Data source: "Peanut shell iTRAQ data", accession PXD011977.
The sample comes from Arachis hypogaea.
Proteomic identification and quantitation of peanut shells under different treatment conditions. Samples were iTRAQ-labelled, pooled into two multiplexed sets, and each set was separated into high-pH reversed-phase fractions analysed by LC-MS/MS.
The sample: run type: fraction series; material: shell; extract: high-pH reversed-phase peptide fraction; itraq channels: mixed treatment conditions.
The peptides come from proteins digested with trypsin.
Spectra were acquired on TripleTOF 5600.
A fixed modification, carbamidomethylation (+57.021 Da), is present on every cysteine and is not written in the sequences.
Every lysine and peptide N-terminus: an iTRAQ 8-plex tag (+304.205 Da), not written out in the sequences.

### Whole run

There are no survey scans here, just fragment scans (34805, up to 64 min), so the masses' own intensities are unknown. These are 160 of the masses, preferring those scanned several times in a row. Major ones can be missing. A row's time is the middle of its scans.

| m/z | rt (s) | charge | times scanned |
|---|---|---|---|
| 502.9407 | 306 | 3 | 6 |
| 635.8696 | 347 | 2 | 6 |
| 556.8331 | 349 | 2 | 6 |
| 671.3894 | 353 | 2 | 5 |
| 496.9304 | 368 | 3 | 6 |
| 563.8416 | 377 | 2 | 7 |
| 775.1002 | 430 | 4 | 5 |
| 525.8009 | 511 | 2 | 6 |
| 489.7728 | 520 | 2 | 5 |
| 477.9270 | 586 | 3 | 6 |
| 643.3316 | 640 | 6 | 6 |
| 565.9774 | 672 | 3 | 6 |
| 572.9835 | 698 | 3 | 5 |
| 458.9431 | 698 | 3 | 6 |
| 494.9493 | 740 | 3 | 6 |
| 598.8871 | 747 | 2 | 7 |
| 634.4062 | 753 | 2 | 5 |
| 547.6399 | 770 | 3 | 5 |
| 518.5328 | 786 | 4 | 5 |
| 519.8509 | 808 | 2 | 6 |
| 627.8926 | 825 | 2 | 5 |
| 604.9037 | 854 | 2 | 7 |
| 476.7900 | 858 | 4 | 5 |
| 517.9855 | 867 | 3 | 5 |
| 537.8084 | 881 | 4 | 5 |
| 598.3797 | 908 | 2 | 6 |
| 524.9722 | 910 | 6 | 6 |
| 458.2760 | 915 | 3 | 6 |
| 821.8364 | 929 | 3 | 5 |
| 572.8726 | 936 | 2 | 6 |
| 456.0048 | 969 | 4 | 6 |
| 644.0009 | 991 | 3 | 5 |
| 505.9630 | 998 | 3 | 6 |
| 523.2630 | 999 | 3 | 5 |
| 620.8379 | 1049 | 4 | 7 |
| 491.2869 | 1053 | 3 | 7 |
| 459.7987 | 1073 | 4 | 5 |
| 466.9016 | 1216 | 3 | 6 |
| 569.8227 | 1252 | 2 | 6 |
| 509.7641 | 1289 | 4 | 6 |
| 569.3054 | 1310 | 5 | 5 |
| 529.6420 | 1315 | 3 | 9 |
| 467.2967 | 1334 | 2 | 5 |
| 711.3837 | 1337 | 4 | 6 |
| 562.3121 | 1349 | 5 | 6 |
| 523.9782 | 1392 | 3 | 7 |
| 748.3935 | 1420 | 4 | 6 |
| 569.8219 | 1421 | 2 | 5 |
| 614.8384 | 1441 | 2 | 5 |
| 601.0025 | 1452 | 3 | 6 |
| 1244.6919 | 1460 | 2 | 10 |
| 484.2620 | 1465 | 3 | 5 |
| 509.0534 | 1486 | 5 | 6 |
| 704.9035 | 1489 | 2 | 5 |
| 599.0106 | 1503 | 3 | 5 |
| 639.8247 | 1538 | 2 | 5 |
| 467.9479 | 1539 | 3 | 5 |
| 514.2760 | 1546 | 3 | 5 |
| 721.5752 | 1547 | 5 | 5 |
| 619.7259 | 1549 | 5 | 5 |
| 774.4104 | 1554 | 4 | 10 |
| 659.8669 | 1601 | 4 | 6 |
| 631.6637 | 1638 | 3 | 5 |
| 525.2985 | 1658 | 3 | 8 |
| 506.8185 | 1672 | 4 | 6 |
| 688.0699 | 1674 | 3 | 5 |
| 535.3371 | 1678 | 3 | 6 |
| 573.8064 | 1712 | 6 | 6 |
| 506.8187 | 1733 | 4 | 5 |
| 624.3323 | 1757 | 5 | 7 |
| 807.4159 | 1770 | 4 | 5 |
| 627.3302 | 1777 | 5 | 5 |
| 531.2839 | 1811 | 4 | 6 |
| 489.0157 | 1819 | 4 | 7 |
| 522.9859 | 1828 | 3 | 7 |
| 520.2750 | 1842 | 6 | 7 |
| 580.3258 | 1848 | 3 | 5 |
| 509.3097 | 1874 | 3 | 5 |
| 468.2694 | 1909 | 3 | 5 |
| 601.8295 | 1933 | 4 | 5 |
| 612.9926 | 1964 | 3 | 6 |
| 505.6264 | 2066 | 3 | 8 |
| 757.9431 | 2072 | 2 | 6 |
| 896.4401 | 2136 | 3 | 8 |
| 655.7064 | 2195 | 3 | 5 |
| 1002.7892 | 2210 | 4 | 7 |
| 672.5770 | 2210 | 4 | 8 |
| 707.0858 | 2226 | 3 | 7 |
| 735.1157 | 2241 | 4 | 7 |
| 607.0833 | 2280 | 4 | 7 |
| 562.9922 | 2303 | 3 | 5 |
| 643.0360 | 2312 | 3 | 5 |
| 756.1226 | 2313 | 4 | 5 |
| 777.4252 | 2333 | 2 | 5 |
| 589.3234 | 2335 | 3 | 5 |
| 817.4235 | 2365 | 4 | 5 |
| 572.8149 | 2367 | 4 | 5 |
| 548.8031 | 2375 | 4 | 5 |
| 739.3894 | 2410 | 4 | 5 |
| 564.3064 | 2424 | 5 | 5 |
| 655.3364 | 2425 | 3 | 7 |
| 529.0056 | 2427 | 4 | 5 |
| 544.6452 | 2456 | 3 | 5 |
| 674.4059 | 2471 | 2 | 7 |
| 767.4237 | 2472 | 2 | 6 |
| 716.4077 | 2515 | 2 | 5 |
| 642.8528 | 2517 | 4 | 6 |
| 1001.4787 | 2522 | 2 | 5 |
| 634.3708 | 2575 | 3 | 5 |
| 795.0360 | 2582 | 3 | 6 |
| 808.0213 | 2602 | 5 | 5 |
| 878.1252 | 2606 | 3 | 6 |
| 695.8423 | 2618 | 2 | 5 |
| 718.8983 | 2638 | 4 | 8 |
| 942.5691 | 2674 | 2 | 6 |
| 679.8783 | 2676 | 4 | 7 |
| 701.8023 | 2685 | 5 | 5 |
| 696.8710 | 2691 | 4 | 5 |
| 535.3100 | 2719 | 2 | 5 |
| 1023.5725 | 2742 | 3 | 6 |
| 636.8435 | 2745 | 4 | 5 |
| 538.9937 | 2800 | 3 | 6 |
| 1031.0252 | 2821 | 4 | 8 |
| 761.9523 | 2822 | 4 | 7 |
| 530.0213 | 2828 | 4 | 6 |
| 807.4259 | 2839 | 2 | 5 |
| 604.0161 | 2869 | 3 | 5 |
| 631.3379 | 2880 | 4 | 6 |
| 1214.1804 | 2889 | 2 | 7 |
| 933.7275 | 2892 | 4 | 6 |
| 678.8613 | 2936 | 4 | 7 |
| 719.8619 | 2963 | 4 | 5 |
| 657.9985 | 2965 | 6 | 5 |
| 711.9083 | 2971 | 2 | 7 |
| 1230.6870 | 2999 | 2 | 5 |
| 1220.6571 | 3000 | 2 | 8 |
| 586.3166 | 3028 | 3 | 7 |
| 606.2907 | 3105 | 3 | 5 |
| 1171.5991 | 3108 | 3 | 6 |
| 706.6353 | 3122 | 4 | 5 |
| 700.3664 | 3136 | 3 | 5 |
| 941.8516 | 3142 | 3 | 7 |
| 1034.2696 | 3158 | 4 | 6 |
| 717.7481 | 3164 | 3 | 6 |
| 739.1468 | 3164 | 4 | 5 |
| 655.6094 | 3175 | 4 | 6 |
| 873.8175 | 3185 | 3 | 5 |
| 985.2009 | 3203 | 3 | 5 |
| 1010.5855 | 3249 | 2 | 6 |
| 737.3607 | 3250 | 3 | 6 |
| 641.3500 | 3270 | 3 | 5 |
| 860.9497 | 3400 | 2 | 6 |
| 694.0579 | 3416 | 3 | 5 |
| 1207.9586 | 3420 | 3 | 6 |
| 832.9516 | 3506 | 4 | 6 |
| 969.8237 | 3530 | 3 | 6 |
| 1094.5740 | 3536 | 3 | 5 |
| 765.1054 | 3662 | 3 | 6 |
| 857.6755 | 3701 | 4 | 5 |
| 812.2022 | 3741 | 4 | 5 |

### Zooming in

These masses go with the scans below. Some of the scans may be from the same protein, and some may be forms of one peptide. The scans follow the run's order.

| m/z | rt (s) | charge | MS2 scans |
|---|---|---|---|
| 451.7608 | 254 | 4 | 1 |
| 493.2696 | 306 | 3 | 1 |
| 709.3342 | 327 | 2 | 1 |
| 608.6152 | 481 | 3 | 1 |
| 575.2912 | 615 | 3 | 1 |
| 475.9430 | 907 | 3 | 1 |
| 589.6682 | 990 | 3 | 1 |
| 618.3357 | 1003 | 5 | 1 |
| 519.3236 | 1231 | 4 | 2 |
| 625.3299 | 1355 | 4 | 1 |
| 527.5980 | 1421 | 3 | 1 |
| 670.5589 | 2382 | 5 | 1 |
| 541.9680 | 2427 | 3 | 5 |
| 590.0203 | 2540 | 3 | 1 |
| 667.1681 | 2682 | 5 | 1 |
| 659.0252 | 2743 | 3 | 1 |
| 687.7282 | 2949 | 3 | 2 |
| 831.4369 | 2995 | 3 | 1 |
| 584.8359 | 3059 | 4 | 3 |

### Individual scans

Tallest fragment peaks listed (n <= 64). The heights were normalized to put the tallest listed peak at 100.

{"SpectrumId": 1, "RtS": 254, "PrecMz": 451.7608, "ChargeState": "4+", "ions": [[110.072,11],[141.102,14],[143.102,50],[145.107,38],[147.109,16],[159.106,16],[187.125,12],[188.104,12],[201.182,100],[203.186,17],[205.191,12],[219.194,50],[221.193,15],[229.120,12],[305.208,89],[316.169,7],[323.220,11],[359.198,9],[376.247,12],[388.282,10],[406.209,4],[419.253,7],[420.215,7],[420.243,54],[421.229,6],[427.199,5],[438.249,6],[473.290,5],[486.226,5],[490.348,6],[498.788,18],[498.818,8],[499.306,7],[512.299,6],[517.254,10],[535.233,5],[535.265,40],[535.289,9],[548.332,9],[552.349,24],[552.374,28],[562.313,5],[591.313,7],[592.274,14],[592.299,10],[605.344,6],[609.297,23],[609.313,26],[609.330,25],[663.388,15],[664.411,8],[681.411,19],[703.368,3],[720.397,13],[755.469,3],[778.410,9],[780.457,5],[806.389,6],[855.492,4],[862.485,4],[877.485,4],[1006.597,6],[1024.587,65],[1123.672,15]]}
Assignments:
- y2 +TK, 552.374
- y3 +E, 681.411
- b1 +D, 420.243
- b2 +N[Deamidated], 535.265
- b3 +G, 592.299
- b4 +K, 1024.587
- b5 +V, 1123.672
- y3-H2O, 663.388
- b2-H2O, 517.254
- b4-H2O, 1006.597
Proposed peptide: DN[Deamidated]GKVETK (probable, 95%)

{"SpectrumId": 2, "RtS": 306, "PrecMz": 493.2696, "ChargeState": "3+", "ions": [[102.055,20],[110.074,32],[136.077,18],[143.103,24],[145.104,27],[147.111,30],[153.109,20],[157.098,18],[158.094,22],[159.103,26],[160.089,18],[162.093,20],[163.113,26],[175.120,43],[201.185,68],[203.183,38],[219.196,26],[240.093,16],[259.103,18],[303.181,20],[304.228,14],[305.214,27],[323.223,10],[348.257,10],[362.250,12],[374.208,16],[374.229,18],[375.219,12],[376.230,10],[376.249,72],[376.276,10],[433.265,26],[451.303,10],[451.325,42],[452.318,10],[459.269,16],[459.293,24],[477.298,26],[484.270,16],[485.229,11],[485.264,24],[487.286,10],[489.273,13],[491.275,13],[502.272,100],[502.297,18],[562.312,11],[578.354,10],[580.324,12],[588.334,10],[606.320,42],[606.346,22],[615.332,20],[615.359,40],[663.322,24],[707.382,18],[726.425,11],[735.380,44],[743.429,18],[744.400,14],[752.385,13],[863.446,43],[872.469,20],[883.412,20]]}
Assignments:
- y1 +R, 175.120
- y2 +Q, 303.181
- y3 +A, 374.208
- y4 +Q, 502.272
- y5 +I, 615.359
- y6 +Q, 743.429
- y7 +E, 872.469
- b1 +A, 376.249
- b2 +T, 477.298
- b3 +E, 606.346
- b4 +E, 735.380
- b5 +Q, 863.446
- y1-NH3, 158.094
- b2-H2O, 459.293
- b3-H2O, 588.334
- a1, 348.257
- a3, 578.354
- Imm-E, 102.055
- tag ion, 305.214
Proposed peptide: ATEEQIQAQR (confident, 99%)

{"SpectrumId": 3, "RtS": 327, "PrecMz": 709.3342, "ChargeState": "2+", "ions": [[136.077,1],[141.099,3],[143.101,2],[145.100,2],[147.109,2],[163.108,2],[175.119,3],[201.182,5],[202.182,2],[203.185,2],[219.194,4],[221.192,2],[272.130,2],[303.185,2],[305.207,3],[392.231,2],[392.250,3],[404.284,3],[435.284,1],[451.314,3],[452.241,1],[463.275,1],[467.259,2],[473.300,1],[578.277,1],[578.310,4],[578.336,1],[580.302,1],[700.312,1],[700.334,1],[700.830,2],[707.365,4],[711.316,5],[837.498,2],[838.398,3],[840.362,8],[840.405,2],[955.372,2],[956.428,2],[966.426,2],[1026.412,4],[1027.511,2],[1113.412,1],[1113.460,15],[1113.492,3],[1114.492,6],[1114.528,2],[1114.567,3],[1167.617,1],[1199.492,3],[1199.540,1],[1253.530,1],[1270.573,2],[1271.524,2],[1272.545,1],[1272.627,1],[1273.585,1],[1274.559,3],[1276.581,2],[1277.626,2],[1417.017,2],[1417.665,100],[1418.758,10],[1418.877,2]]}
Assignments:
- y1 +R, 175.119
- y5, 711.316
- y6 +E, 840.362
- y8 +AD, 1026.412
- b1 +S, 392.250
- b2 +A, 463.275
- b3 +D, 578.310
- b4 +E, 707.365
- b5 +M, 838.398
- a2, 435.284
- prec-H2O++, 700.334
- prec-NH3++, 700.830
- prec, 1417.665
- Imm-Y, 136.077
Proposed peptide: SADEMQYNR (likely, 70%)

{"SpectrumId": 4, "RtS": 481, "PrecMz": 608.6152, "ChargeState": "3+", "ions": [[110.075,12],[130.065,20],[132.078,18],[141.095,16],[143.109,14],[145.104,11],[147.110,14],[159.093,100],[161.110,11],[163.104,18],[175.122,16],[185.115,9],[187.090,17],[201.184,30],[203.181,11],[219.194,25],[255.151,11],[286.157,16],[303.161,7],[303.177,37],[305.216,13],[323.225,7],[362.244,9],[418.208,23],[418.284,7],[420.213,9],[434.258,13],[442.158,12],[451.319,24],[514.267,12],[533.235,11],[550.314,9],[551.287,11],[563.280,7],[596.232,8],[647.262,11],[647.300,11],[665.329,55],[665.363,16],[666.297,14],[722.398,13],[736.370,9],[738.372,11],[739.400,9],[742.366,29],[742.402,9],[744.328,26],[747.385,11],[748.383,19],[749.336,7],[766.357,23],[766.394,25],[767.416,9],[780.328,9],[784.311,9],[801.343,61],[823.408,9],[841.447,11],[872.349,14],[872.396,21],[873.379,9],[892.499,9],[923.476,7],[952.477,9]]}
Assignments:
- y1 +R, 175.122
- y2 +Q, 303.177
- y3 +D, 418.208
- y4 +D, 533.235
- y5 +N, 647.262
- y6 +P, 744.328
- y7 +G, 801.343
- y8 +A, 872.396
- b3 +GTS, 550.314
- b4 +D, 665.329
- b5 +T, 766.394
- b6 +W, 952.477
- y7-NH3, 784.311
- b5-H2O, 748.383
- internal PNDD, 442.158
- Imm-W, 159.093
- tag ion, 305.216
Proposed peptide: GTSDTWAGPNDDQR (confident, 99%)

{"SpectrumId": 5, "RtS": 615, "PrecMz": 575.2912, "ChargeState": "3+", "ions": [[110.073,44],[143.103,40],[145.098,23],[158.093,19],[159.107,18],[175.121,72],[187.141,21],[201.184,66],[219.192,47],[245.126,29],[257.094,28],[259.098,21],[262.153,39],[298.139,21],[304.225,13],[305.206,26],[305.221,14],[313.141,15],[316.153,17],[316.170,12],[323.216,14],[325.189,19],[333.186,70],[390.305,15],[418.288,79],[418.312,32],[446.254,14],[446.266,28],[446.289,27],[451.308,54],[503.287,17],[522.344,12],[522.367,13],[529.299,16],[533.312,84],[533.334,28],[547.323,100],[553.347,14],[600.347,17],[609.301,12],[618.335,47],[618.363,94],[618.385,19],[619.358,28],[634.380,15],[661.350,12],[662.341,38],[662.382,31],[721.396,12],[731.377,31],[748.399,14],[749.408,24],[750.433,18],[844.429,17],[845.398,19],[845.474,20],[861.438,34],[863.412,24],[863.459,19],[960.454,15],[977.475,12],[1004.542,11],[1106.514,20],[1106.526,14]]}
Assignments:
- y1 +R, 175.121
- y2 +S, 262.153
- y3 +A, 333.186
- y4 +I, 446.266
- y5 +T, 547.323
- y6 +A, 618.363
- y8 +NE, 861.438
- b2 +LD, 533.334
- b4 +ES, 749.408
- b6 +NN, 977.475
- b7 +E, 1106.526
- y1-NH3, 158.093
- y2-NH3, 245.126
- y6-H2O, 600.347
- y8-NH3, 844.429
- b4-H2O, 731.377
- b6-NH3, 960.454
- a1, 390.305
- a3, 634.380
Proposed peptide: LDESNNEATIASR (confident, 99%)

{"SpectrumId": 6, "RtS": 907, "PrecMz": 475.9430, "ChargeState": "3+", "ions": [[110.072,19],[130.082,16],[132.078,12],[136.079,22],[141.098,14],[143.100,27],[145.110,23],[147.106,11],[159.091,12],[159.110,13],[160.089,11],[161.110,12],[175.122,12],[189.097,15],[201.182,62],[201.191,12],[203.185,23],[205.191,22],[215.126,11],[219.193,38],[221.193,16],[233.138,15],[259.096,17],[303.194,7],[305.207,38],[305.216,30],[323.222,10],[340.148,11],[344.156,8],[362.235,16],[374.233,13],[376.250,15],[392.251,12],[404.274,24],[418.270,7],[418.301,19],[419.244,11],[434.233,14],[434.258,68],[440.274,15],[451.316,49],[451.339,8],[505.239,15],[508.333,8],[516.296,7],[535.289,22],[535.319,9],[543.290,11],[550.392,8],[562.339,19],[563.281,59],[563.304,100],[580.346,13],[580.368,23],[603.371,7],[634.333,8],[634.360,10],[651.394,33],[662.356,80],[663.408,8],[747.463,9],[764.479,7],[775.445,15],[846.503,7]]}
Assignments:
- y1 +K, 451.316
- y2 +E, 580.368
- y3 +A, 651.394
- y4 +L, 764.479
- b1 +E, 434.258
- b2 +E, 563.304
- b3 +V, 662.356
- b4 +L, 775.445
- b5 +A, 846.503
- y4-NH3, 747.463
- y4-NH3++, 374.233
- a3, 634.360
Proposed peptide: EEVLAEK (probable, 90%)

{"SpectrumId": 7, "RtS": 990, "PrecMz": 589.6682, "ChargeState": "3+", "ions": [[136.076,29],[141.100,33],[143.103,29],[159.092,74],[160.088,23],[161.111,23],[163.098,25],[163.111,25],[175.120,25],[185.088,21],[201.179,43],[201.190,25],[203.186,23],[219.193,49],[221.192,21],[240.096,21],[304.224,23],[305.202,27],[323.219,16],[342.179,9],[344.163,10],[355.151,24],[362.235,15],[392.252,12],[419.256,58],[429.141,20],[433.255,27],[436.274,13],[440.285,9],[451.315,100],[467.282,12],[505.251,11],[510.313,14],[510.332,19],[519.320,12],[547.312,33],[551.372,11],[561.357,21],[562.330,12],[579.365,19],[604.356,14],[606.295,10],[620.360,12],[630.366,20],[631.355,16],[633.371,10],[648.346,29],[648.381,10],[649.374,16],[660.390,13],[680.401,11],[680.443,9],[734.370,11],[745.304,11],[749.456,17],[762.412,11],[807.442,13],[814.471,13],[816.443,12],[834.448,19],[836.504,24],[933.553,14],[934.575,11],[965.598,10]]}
Assignments:
- y1 +K, 451.315
- y2 +Q, 579.365
- y5 +SGI, 836.504
- y6 +P, 933.553
- y6++, 467.282
- b1 +N, 419.256
- b2 +Q, 547.312
- b3 +T, 648.346
- b4 +W, 834.448
- b4-H2O, 816.443
- a2, 519.320
- a3, 620.360
- Imm-W, 159.092
Proposed peptide: NQTWPSGIQK (likely, 65%)

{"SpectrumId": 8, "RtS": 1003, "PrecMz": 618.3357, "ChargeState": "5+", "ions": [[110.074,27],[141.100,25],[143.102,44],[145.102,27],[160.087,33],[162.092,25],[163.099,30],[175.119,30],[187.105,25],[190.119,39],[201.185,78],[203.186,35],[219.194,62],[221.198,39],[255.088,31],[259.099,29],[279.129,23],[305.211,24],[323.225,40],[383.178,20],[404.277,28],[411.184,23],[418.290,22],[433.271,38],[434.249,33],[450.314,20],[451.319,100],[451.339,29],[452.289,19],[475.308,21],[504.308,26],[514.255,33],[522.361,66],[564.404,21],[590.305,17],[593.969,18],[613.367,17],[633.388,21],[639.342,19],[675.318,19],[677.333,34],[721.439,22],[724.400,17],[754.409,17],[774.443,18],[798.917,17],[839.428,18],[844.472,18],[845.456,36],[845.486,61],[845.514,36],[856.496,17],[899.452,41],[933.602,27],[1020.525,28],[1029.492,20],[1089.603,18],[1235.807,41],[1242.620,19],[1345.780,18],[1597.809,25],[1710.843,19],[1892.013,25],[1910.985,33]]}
Assignments:
- y1 +K, 451.319
- y2 +A, 522.361
- y4 +AQ, 721.439
- b1 +Q, 433.271
- b2 +A, 504.308
- b12, 1597.809
- b14++ +LS, 899.452
- b15 +L, 1910.985
- y3-NH3, 633.388
- b4-H2O, 724.400
- a3, 613.367
- Imm-H, 110.074
- tag ion, 305.211
Proposed peptide: QAHTQANDRAEALSLQLQSAQAK (probable, 90%)

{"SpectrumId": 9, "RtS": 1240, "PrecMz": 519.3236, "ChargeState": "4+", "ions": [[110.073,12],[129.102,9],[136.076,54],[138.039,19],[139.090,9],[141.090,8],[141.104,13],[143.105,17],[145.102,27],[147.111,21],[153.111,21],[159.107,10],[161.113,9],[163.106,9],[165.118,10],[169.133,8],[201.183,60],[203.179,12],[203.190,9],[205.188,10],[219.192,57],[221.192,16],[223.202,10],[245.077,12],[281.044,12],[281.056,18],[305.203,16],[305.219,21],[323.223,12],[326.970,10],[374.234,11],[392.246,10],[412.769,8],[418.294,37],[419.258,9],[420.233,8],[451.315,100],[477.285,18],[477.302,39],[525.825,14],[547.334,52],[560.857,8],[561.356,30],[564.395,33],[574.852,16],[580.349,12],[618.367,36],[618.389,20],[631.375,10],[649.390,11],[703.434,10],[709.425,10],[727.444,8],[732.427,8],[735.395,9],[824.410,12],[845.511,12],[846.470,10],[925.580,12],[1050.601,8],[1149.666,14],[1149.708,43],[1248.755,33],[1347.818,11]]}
Assignments:
- y1 +K, 451.315
- y2 +L, 564.395
- y7++, 561.356
- b1 +S, 392.246
- b2++ +K, 412.769
- b3++ +E, 477.302
- b4++ +P, 525.825
- b5 +V, 1149.708
- b6 +V, 1248.755
- b7 +V, 1347.818
- a3, 925.580
- Imm-Y, 136.076
Proposed peptide: SKEPVVVYLK (confident, 99%)

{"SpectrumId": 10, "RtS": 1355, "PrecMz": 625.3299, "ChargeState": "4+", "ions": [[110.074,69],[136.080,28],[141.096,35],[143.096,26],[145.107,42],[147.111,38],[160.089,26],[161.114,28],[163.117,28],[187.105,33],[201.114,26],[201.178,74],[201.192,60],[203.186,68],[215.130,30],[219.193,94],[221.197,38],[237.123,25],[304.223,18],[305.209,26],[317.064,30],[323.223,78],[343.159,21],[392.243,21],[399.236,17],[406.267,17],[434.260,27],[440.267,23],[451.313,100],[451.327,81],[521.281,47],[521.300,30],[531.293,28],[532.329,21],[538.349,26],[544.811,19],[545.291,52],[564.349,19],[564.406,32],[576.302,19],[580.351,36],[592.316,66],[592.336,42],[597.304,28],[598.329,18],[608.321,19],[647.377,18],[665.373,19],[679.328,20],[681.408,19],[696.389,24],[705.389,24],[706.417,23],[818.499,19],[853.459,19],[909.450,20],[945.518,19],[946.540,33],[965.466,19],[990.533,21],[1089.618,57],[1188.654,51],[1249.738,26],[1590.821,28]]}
Assignments:
- y1 +K, 451.313
- y2 +E, 580.351
- y3 +T, 681.408
- y5 +N[Deamidated]G, 853.459
- b1 +S, 392.243
- b2 +E, 521.281
- b3 +A, 592.316
- b5 +LL, 818.499
- b7 +N[Deamidated]G, 990.533
- b8 +V, 1089.618
- y6-NH3, 965.466
- y8-NH3++, 597.304
- internal N[Deamidated]GVA, 343.159
- tag ion, 305.209
Proposed peptide: SEALLN[Deamidated]GVAQVEEN[Deamidated]GTEK (probable, 90%); alternatively SEALLN[Deamidated]GVAQVEENGTEK at M+1 (unlikely, 5%)

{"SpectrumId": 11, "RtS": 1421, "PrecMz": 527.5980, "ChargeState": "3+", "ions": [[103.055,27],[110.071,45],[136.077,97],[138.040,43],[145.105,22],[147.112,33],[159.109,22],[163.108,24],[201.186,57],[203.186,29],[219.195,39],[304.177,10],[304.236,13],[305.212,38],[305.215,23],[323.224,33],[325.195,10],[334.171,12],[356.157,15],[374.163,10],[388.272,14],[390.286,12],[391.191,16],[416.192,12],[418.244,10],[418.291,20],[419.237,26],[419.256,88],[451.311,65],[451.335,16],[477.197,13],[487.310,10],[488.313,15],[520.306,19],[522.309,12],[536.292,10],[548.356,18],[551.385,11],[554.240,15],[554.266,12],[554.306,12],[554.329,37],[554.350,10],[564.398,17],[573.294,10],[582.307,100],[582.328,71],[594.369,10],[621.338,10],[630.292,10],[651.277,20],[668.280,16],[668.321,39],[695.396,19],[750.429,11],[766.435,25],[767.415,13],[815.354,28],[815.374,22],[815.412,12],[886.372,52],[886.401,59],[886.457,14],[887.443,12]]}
Assignments:
- y3 +SER, 391.191
- y4 +Y, 554.266
- y6 +FN, 815.374
- y7 +A, 886.401
- b1 +N, 419.256
- b2 +Y, 582.328
- b3 +I, 695.396
- b4 +A, 766.435
- y3-NH3, 374.163
- y5-NH3, 651.277
- a2, 554.329
- Imm-Y, 136.077
- tag ion, 305.212
Proposed peptide: NYIAFNYSER (probable, 95%)

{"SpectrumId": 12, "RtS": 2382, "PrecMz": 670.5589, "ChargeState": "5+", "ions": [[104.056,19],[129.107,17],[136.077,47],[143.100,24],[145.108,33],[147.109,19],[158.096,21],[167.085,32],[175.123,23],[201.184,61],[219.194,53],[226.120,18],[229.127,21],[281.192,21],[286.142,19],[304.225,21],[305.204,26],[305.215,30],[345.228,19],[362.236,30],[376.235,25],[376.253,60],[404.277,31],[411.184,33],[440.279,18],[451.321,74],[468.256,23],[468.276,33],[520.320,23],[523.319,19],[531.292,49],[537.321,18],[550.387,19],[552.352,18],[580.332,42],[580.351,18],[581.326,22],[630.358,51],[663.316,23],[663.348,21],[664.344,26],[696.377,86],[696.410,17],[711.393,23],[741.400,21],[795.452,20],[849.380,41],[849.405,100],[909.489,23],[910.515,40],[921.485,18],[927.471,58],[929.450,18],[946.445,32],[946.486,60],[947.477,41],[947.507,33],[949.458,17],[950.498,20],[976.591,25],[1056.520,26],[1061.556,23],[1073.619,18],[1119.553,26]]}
Assignments:
- y1 +K, 451.321
- y2 +V, 550.387
- y5++ +SEL, 440.279
- y6 +P, 976.591
- y7++ +P, 537.321
- b1 +A, 376.253
- b2 +F, 523.319
- b3 +G, 580.332
- b4 +M, 711.393
- b6 +TD, 927.471
- b7-H2O, 1056.520
- a3, 552.352
- tag ion, 305.215
Proposed peptide: AFGMTDFINPQDSDKPPSELVK (probable, 90%)
Probable co-eluting peptide: GWDEGVLGMQVGEVAR [z=3] - y3 345.228, y5 531.292, y6 630.358, b5 849.405, y9 946.486, b7 1061.556

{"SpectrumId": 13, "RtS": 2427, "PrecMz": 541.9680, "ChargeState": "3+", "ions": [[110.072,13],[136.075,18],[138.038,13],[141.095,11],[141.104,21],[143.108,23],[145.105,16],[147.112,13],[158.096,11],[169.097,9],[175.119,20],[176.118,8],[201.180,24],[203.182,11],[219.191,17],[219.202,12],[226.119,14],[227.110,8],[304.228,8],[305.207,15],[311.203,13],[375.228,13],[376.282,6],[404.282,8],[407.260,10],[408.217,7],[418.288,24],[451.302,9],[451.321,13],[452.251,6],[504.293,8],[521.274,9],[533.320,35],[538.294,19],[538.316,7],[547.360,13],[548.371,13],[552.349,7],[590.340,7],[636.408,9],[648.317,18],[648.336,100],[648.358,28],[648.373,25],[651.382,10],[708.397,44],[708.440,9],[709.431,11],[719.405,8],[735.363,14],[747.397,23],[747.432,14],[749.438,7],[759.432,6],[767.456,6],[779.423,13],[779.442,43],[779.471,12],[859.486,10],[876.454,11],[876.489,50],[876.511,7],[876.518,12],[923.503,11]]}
Assignments:
- y1 +R, 175.119
- y3 +SL, 375.228
- y4 +Y, 538.294
- y5 +I, 651.382
- y6 +G, 708.397
- y7 +A, 779.442
- y8 +P, 876.489
- b2 +LD, 533.320
- b3 +D, 648.358
- b4 +V, 747.432
- y4-NH3, 521.274
- internal PAG, 226.119
- Imm-Y, 136.075
Proposed peptide: LDDVPAGIYSLR at M+1 (confident, 99%)

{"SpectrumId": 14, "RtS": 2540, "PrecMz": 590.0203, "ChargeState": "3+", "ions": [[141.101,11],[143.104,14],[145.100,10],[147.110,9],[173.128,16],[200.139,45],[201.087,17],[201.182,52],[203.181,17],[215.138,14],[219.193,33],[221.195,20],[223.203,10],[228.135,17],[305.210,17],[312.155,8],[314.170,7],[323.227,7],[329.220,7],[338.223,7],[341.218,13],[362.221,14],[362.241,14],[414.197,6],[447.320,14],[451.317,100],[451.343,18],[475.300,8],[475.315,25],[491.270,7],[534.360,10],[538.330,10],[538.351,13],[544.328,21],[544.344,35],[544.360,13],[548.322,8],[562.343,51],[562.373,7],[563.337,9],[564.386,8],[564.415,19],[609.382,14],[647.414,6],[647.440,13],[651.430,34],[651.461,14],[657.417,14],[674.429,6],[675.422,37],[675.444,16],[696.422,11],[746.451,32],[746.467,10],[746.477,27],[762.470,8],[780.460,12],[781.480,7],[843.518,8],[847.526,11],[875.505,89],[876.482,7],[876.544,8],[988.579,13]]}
Assignments:
- y1 +K, 451.317
- y3 +SL, 651.430
- y4 +E, 780.460
- b2 +GL, 475.315
- b3 +S, 562.343
- b4 +L, 675.444
- b5 +A, 746.467
- b6 +E, 875.505
- b7 +L, 988.579
- y4-H2O, 762.470
- y5-NH3, 876.544
- b3-H2O, 544.344
- b4-H2O, 657.417
- a2, 447.320
- a3, 534.360
- internal LAE, 314.170
- tag ion, 305.210
Proposed peptide: GLSLAELESLK (confident, 99%)

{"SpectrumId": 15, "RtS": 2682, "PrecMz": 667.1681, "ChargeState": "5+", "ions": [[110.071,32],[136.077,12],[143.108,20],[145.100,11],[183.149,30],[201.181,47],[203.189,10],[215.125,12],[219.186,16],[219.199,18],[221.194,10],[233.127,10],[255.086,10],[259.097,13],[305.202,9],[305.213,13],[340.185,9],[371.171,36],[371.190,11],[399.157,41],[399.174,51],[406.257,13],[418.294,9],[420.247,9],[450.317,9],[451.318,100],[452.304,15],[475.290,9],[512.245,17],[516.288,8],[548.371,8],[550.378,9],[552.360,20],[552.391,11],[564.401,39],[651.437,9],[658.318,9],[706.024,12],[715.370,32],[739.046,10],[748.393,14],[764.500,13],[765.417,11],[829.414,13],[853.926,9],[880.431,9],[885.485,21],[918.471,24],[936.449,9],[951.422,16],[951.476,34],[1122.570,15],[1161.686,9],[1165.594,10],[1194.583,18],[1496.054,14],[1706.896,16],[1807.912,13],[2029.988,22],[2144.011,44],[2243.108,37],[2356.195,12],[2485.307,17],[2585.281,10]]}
Assignments:
- y1 +K, 451.318
- y2 +I, 564.401
- b1 +T, 406.257
- b6, 951.476
- b12, 1706.896
- b13++ +E, 918.471
- b15 +HG, 2029.988
- b16+++ +N, 715.370
- b17 +V, 2243.108
- b17+++, 748.393
- b18 +I, 2356.195
- Imm-H, 110.071
- tag ion, 305.213
Proposed peptide: TATEEDIRPLFEEHGNVIEVALIK (probable, 90%)

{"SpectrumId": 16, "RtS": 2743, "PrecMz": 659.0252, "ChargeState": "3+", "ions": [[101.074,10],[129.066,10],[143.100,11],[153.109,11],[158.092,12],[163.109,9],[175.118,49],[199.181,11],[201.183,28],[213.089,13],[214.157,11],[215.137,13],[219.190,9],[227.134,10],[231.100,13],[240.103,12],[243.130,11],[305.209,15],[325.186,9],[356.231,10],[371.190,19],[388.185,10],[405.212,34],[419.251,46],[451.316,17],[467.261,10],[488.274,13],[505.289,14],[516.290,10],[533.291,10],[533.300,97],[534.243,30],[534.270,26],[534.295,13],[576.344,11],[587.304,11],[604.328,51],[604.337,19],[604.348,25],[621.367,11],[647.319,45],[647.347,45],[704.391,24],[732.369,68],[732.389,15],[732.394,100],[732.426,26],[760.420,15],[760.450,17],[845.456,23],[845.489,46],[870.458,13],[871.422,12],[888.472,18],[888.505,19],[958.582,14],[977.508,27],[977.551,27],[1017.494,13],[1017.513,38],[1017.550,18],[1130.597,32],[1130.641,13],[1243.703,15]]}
Assignments:
- y1 +R, 175.118
- y3 +TE, 405.212
- y4 +E, 534.243
- y5 +L, 647.347
- y6 +L, 760.420
- y7 +Q, 888.472
- y8 +E, 1017.513
- y9 +L, 1130.597
- y10 +I, 1243.703
- b1 +N, 419.251
- b2 +N, 533.300
- b3 +A, 604.337
- b4 +Q, 732.394
- b5 +I, 845.489
- y1-NH3, 158.092
- y3-NH3, 388.185
- y7-H2O, 870.458
- b3-NH3, 587.304
- a3, 576.344
- internal ET-H2O, 213.089
- internal ET, 231.100
- internal LEQ, 371.190
Proposed peptide: NNAQILEQLLETER (confident, 99%)

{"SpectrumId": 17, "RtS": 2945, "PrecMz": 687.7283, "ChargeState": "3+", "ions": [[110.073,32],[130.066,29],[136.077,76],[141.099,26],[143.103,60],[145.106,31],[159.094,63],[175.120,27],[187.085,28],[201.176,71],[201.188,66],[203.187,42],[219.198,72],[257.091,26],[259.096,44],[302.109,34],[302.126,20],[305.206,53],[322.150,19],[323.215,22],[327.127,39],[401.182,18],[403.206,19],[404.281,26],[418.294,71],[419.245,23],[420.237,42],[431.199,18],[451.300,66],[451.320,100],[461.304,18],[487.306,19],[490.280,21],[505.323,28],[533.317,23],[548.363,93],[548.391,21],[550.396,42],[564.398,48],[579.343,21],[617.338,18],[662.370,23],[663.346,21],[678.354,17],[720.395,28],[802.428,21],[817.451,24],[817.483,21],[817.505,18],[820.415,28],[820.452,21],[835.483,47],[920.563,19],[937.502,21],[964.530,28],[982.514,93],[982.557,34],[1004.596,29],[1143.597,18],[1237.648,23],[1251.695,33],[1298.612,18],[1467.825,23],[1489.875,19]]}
Assignments:
- y1 +K, 451.320
- y2 +P, 548.363
- b1 +L, 418.294
- b5, 835.483
- b6 +F, 982.557
- b5-H2O, 817.483
- b6-H2O, 964.530
- b9-H2O, 1251.695
Proposed peptide: LTQSTFLSSLMPK (probable, 90%)

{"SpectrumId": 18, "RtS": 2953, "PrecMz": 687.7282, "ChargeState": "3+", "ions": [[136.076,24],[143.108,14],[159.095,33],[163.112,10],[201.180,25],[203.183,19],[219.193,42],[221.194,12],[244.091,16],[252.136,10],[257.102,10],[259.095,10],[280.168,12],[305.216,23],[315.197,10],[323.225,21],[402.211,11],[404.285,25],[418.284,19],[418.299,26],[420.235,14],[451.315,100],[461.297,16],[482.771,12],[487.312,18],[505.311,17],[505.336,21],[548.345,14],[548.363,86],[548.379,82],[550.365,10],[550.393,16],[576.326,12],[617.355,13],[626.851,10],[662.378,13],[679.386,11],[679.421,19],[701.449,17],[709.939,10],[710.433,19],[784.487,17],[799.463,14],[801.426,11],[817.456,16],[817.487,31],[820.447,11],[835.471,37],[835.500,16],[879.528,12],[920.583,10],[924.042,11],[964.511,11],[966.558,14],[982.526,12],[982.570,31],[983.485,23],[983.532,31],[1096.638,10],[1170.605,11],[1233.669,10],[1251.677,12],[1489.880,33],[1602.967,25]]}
Same precursor as scan 17 and at about the same time. The peaks in common include scan 17's b1, b5, b6, y1 and y2.
Assignments:
- y1 +K, 451.315
- y2 +P, 548.363
- y3 +M, 679.421
- y5 +SL, 879.528
- y6 +S, 966.558
- b1 +L, 418.299
- b5, 835.471
- b6 +F, 982.570
- y3-NH3, 662.378
- b5-H2O, 817.487
- b9-H2O, 1251.677
Proposed peptide: LTQSTFLSSLMPK (confident, 99%)

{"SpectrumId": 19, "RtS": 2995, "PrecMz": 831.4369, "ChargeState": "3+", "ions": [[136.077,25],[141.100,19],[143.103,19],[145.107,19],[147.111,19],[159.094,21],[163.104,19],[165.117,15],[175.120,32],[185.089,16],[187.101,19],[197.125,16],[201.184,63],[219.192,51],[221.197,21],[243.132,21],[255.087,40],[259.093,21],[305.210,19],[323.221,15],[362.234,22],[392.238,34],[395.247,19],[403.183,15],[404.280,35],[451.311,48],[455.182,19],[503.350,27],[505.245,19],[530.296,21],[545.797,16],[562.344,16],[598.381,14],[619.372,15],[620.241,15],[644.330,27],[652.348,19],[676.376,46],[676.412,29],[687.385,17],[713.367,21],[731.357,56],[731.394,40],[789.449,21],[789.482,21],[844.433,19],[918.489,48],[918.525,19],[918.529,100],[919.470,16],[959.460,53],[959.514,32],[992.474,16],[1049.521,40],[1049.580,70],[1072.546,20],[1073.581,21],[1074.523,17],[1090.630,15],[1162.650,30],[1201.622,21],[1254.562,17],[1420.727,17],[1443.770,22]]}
Assignments:
- y1 +R, 175.120
- y4 +NQI, 530.296
- y6 +SN, 731.394
- y10, 1201.622
- y12 +LE, 1443.770
- y16+++, 644.330
- b1 +S, 392.238
- b3 +IG, 562.344
- b5 +NL, 789.482
- b6 +E, 918.525
- b7 +M, 1049.580
- b8 +L, 1162.650
- b10 +EE, 1420.727
- y6-H2O, 713.367
Proposed peptide: SIGNLEMLEELDISNNQIR (confident, 99%)

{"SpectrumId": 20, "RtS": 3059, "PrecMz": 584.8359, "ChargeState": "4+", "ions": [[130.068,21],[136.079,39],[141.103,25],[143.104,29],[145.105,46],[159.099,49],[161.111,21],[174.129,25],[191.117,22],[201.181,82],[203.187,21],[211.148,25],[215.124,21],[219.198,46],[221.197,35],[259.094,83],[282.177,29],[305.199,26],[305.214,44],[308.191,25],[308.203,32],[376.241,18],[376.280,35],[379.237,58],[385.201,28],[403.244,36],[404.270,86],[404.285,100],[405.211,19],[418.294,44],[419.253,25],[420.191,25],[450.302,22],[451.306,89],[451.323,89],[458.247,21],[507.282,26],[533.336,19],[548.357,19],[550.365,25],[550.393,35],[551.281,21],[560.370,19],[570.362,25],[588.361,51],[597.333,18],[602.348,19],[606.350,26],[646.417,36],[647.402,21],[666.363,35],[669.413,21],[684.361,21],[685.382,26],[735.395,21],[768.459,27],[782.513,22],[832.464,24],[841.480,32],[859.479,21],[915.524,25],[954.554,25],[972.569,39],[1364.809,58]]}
Assignments:
- y1 +K, 451.323
- y2 +V, 550.393
- y4 +SM, 768.459
- y5 +F, 915.524
- y10, 1364.809
- b1 +V, 404.285
- b3 +PS, 588.361
- b6 +PSS, 859.479
- b7 +L, 972.569
- b3-H2O, 570.362
- b6-H2O, 841.480
- b7-H2O, 954.554
- a1, 376.280
- a3, 560.370
- internal PPLA, 379.237
- tag ion, 305.214
Proposed peptide: VPSPSSLPPLAAFSMVK (confident, 99%)

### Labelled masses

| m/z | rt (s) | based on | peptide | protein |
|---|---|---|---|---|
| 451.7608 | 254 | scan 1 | DN[Deamidated]GKVETK | Nucleoplasmin-like domain-containing protein (A0A445AA95) |
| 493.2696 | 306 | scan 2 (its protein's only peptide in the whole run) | ATEEQIQAQR | AAA+ ATPase domain-containing protein (A0A445A7B0) (rests on one peptide) |
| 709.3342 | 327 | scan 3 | SADEMQYNR (uncertain) | Uncharacterized protein (A0A445DN07), if the peptide is right |
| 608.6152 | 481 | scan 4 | GTSDTWAGPNDDQR | Uncharacterized protein (A0A445DN07) |
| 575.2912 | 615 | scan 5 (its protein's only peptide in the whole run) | LDESNNEATIASR | YTH domain-containing family protein (A0A445DL82) (rests on one peptide) |
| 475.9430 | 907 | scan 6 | EEVLAEK | Uncharacterized protein (A0A445DN07) |
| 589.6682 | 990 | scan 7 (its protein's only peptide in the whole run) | NQTWPSGIQK (uncertain) | NADP-dependent oxidoreductase domain-containing protein (A0A445E809), if the peptide is right (rests on one peptide) |
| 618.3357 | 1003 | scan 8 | QAHTQANDRAEALSLQLQSAQAK | GB1/RHD3-type G domain-containing protein (A0A445DQX3) |
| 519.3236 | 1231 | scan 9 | SKEPVVVYLK | Nucleoplasmin-like domain-containing protein (A0A445AA95) |
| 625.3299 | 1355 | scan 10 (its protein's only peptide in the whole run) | SEALLN[Deamidated]GVAQVEEN[Deamidated]GTEK (modification uncertain) | Translation initiation factor eIF2B subunit gamma (A0A444ZRN4) (rests on one peptide) |
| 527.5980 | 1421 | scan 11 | NYIAFNYSER | BRO1 domain-containing protein (A0A445BEV0) |
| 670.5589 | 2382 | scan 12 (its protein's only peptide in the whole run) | AFGMTDFINPQDSDKPPSELVK | Enoyl reductase (ER) domain-containing protein (A0A445A8Q3) (rests on one peptide) |
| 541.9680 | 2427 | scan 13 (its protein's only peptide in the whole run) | LDDVPAGIYSLR at M+1 | Cyclase family protein (A0A445BEY7) (rests on one peptide) |
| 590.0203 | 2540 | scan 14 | GLSLAELESLK | Tripeptidyl-peptidase 2 (A0A445BG52) |
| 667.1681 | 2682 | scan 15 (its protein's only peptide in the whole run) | TATEEDIRPLFEEHGNVIEVALIK | Flowering time control protein FCA (A0A445EM28) (rests on one peptide) |
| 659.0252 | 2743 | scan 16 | NNAQILEQLLETER | GB1/RHD3-type G domain-containing protein (A0A445DQX3) |
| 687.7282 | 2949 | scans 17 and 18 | LTQSTFLSSLMPK | Tripeptidyl-peptidase 2 (A0A445BG52) |
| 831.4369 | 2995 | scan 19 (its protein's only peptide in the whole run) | SIGNLEMLEELDISNNQIR | Disease resistance R13L4/SHOC-2-like LRR domain-containing protein (A0A444WV47) (rests on one peptide) |
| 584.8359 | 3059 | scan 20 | VPSPSSLPPLAAFSMVK | BRO1 domain-containing protein (A0A445BEV0) |

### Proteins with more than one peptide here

- Scans 1 and 9: 2 peptides of Nucleoplasmin-like domain-containing protein (Ahy_B03g068619, A0A445AA95). These scans cover residues 42-51 and 102-109 of its 260 residues.
- Scans 4 and 6: 2 peptides of Uncharacterized protein (Ahy_A03g010635, A0A445DN07). These scans cover residues 299-305 and 504-517 of its 559 residues. Scan 3 may belong here too.
- Scans 8 and 16: 2 peptides of GB1/RHD3-type G domain-containing protein (Ahy_A03g011504, A0A445DQX3). These scans cover residues 892-928 of its 1060 residues.
- Scans 11 and 20: 2 peptides of BRO1 domain-containing protein (Ahy_A09g042126, A0A445BEV0). These scans cover residues 35-44 and 340-356 of its 905 residues.
- Scans 14, 17 and 18: 2 peptides of Tripeptidyl-peptidase 2 (Ahy_A09g042494, A0A445BG52). These scans cover residues 106-118 and 1272-1282 of its 1391 residues.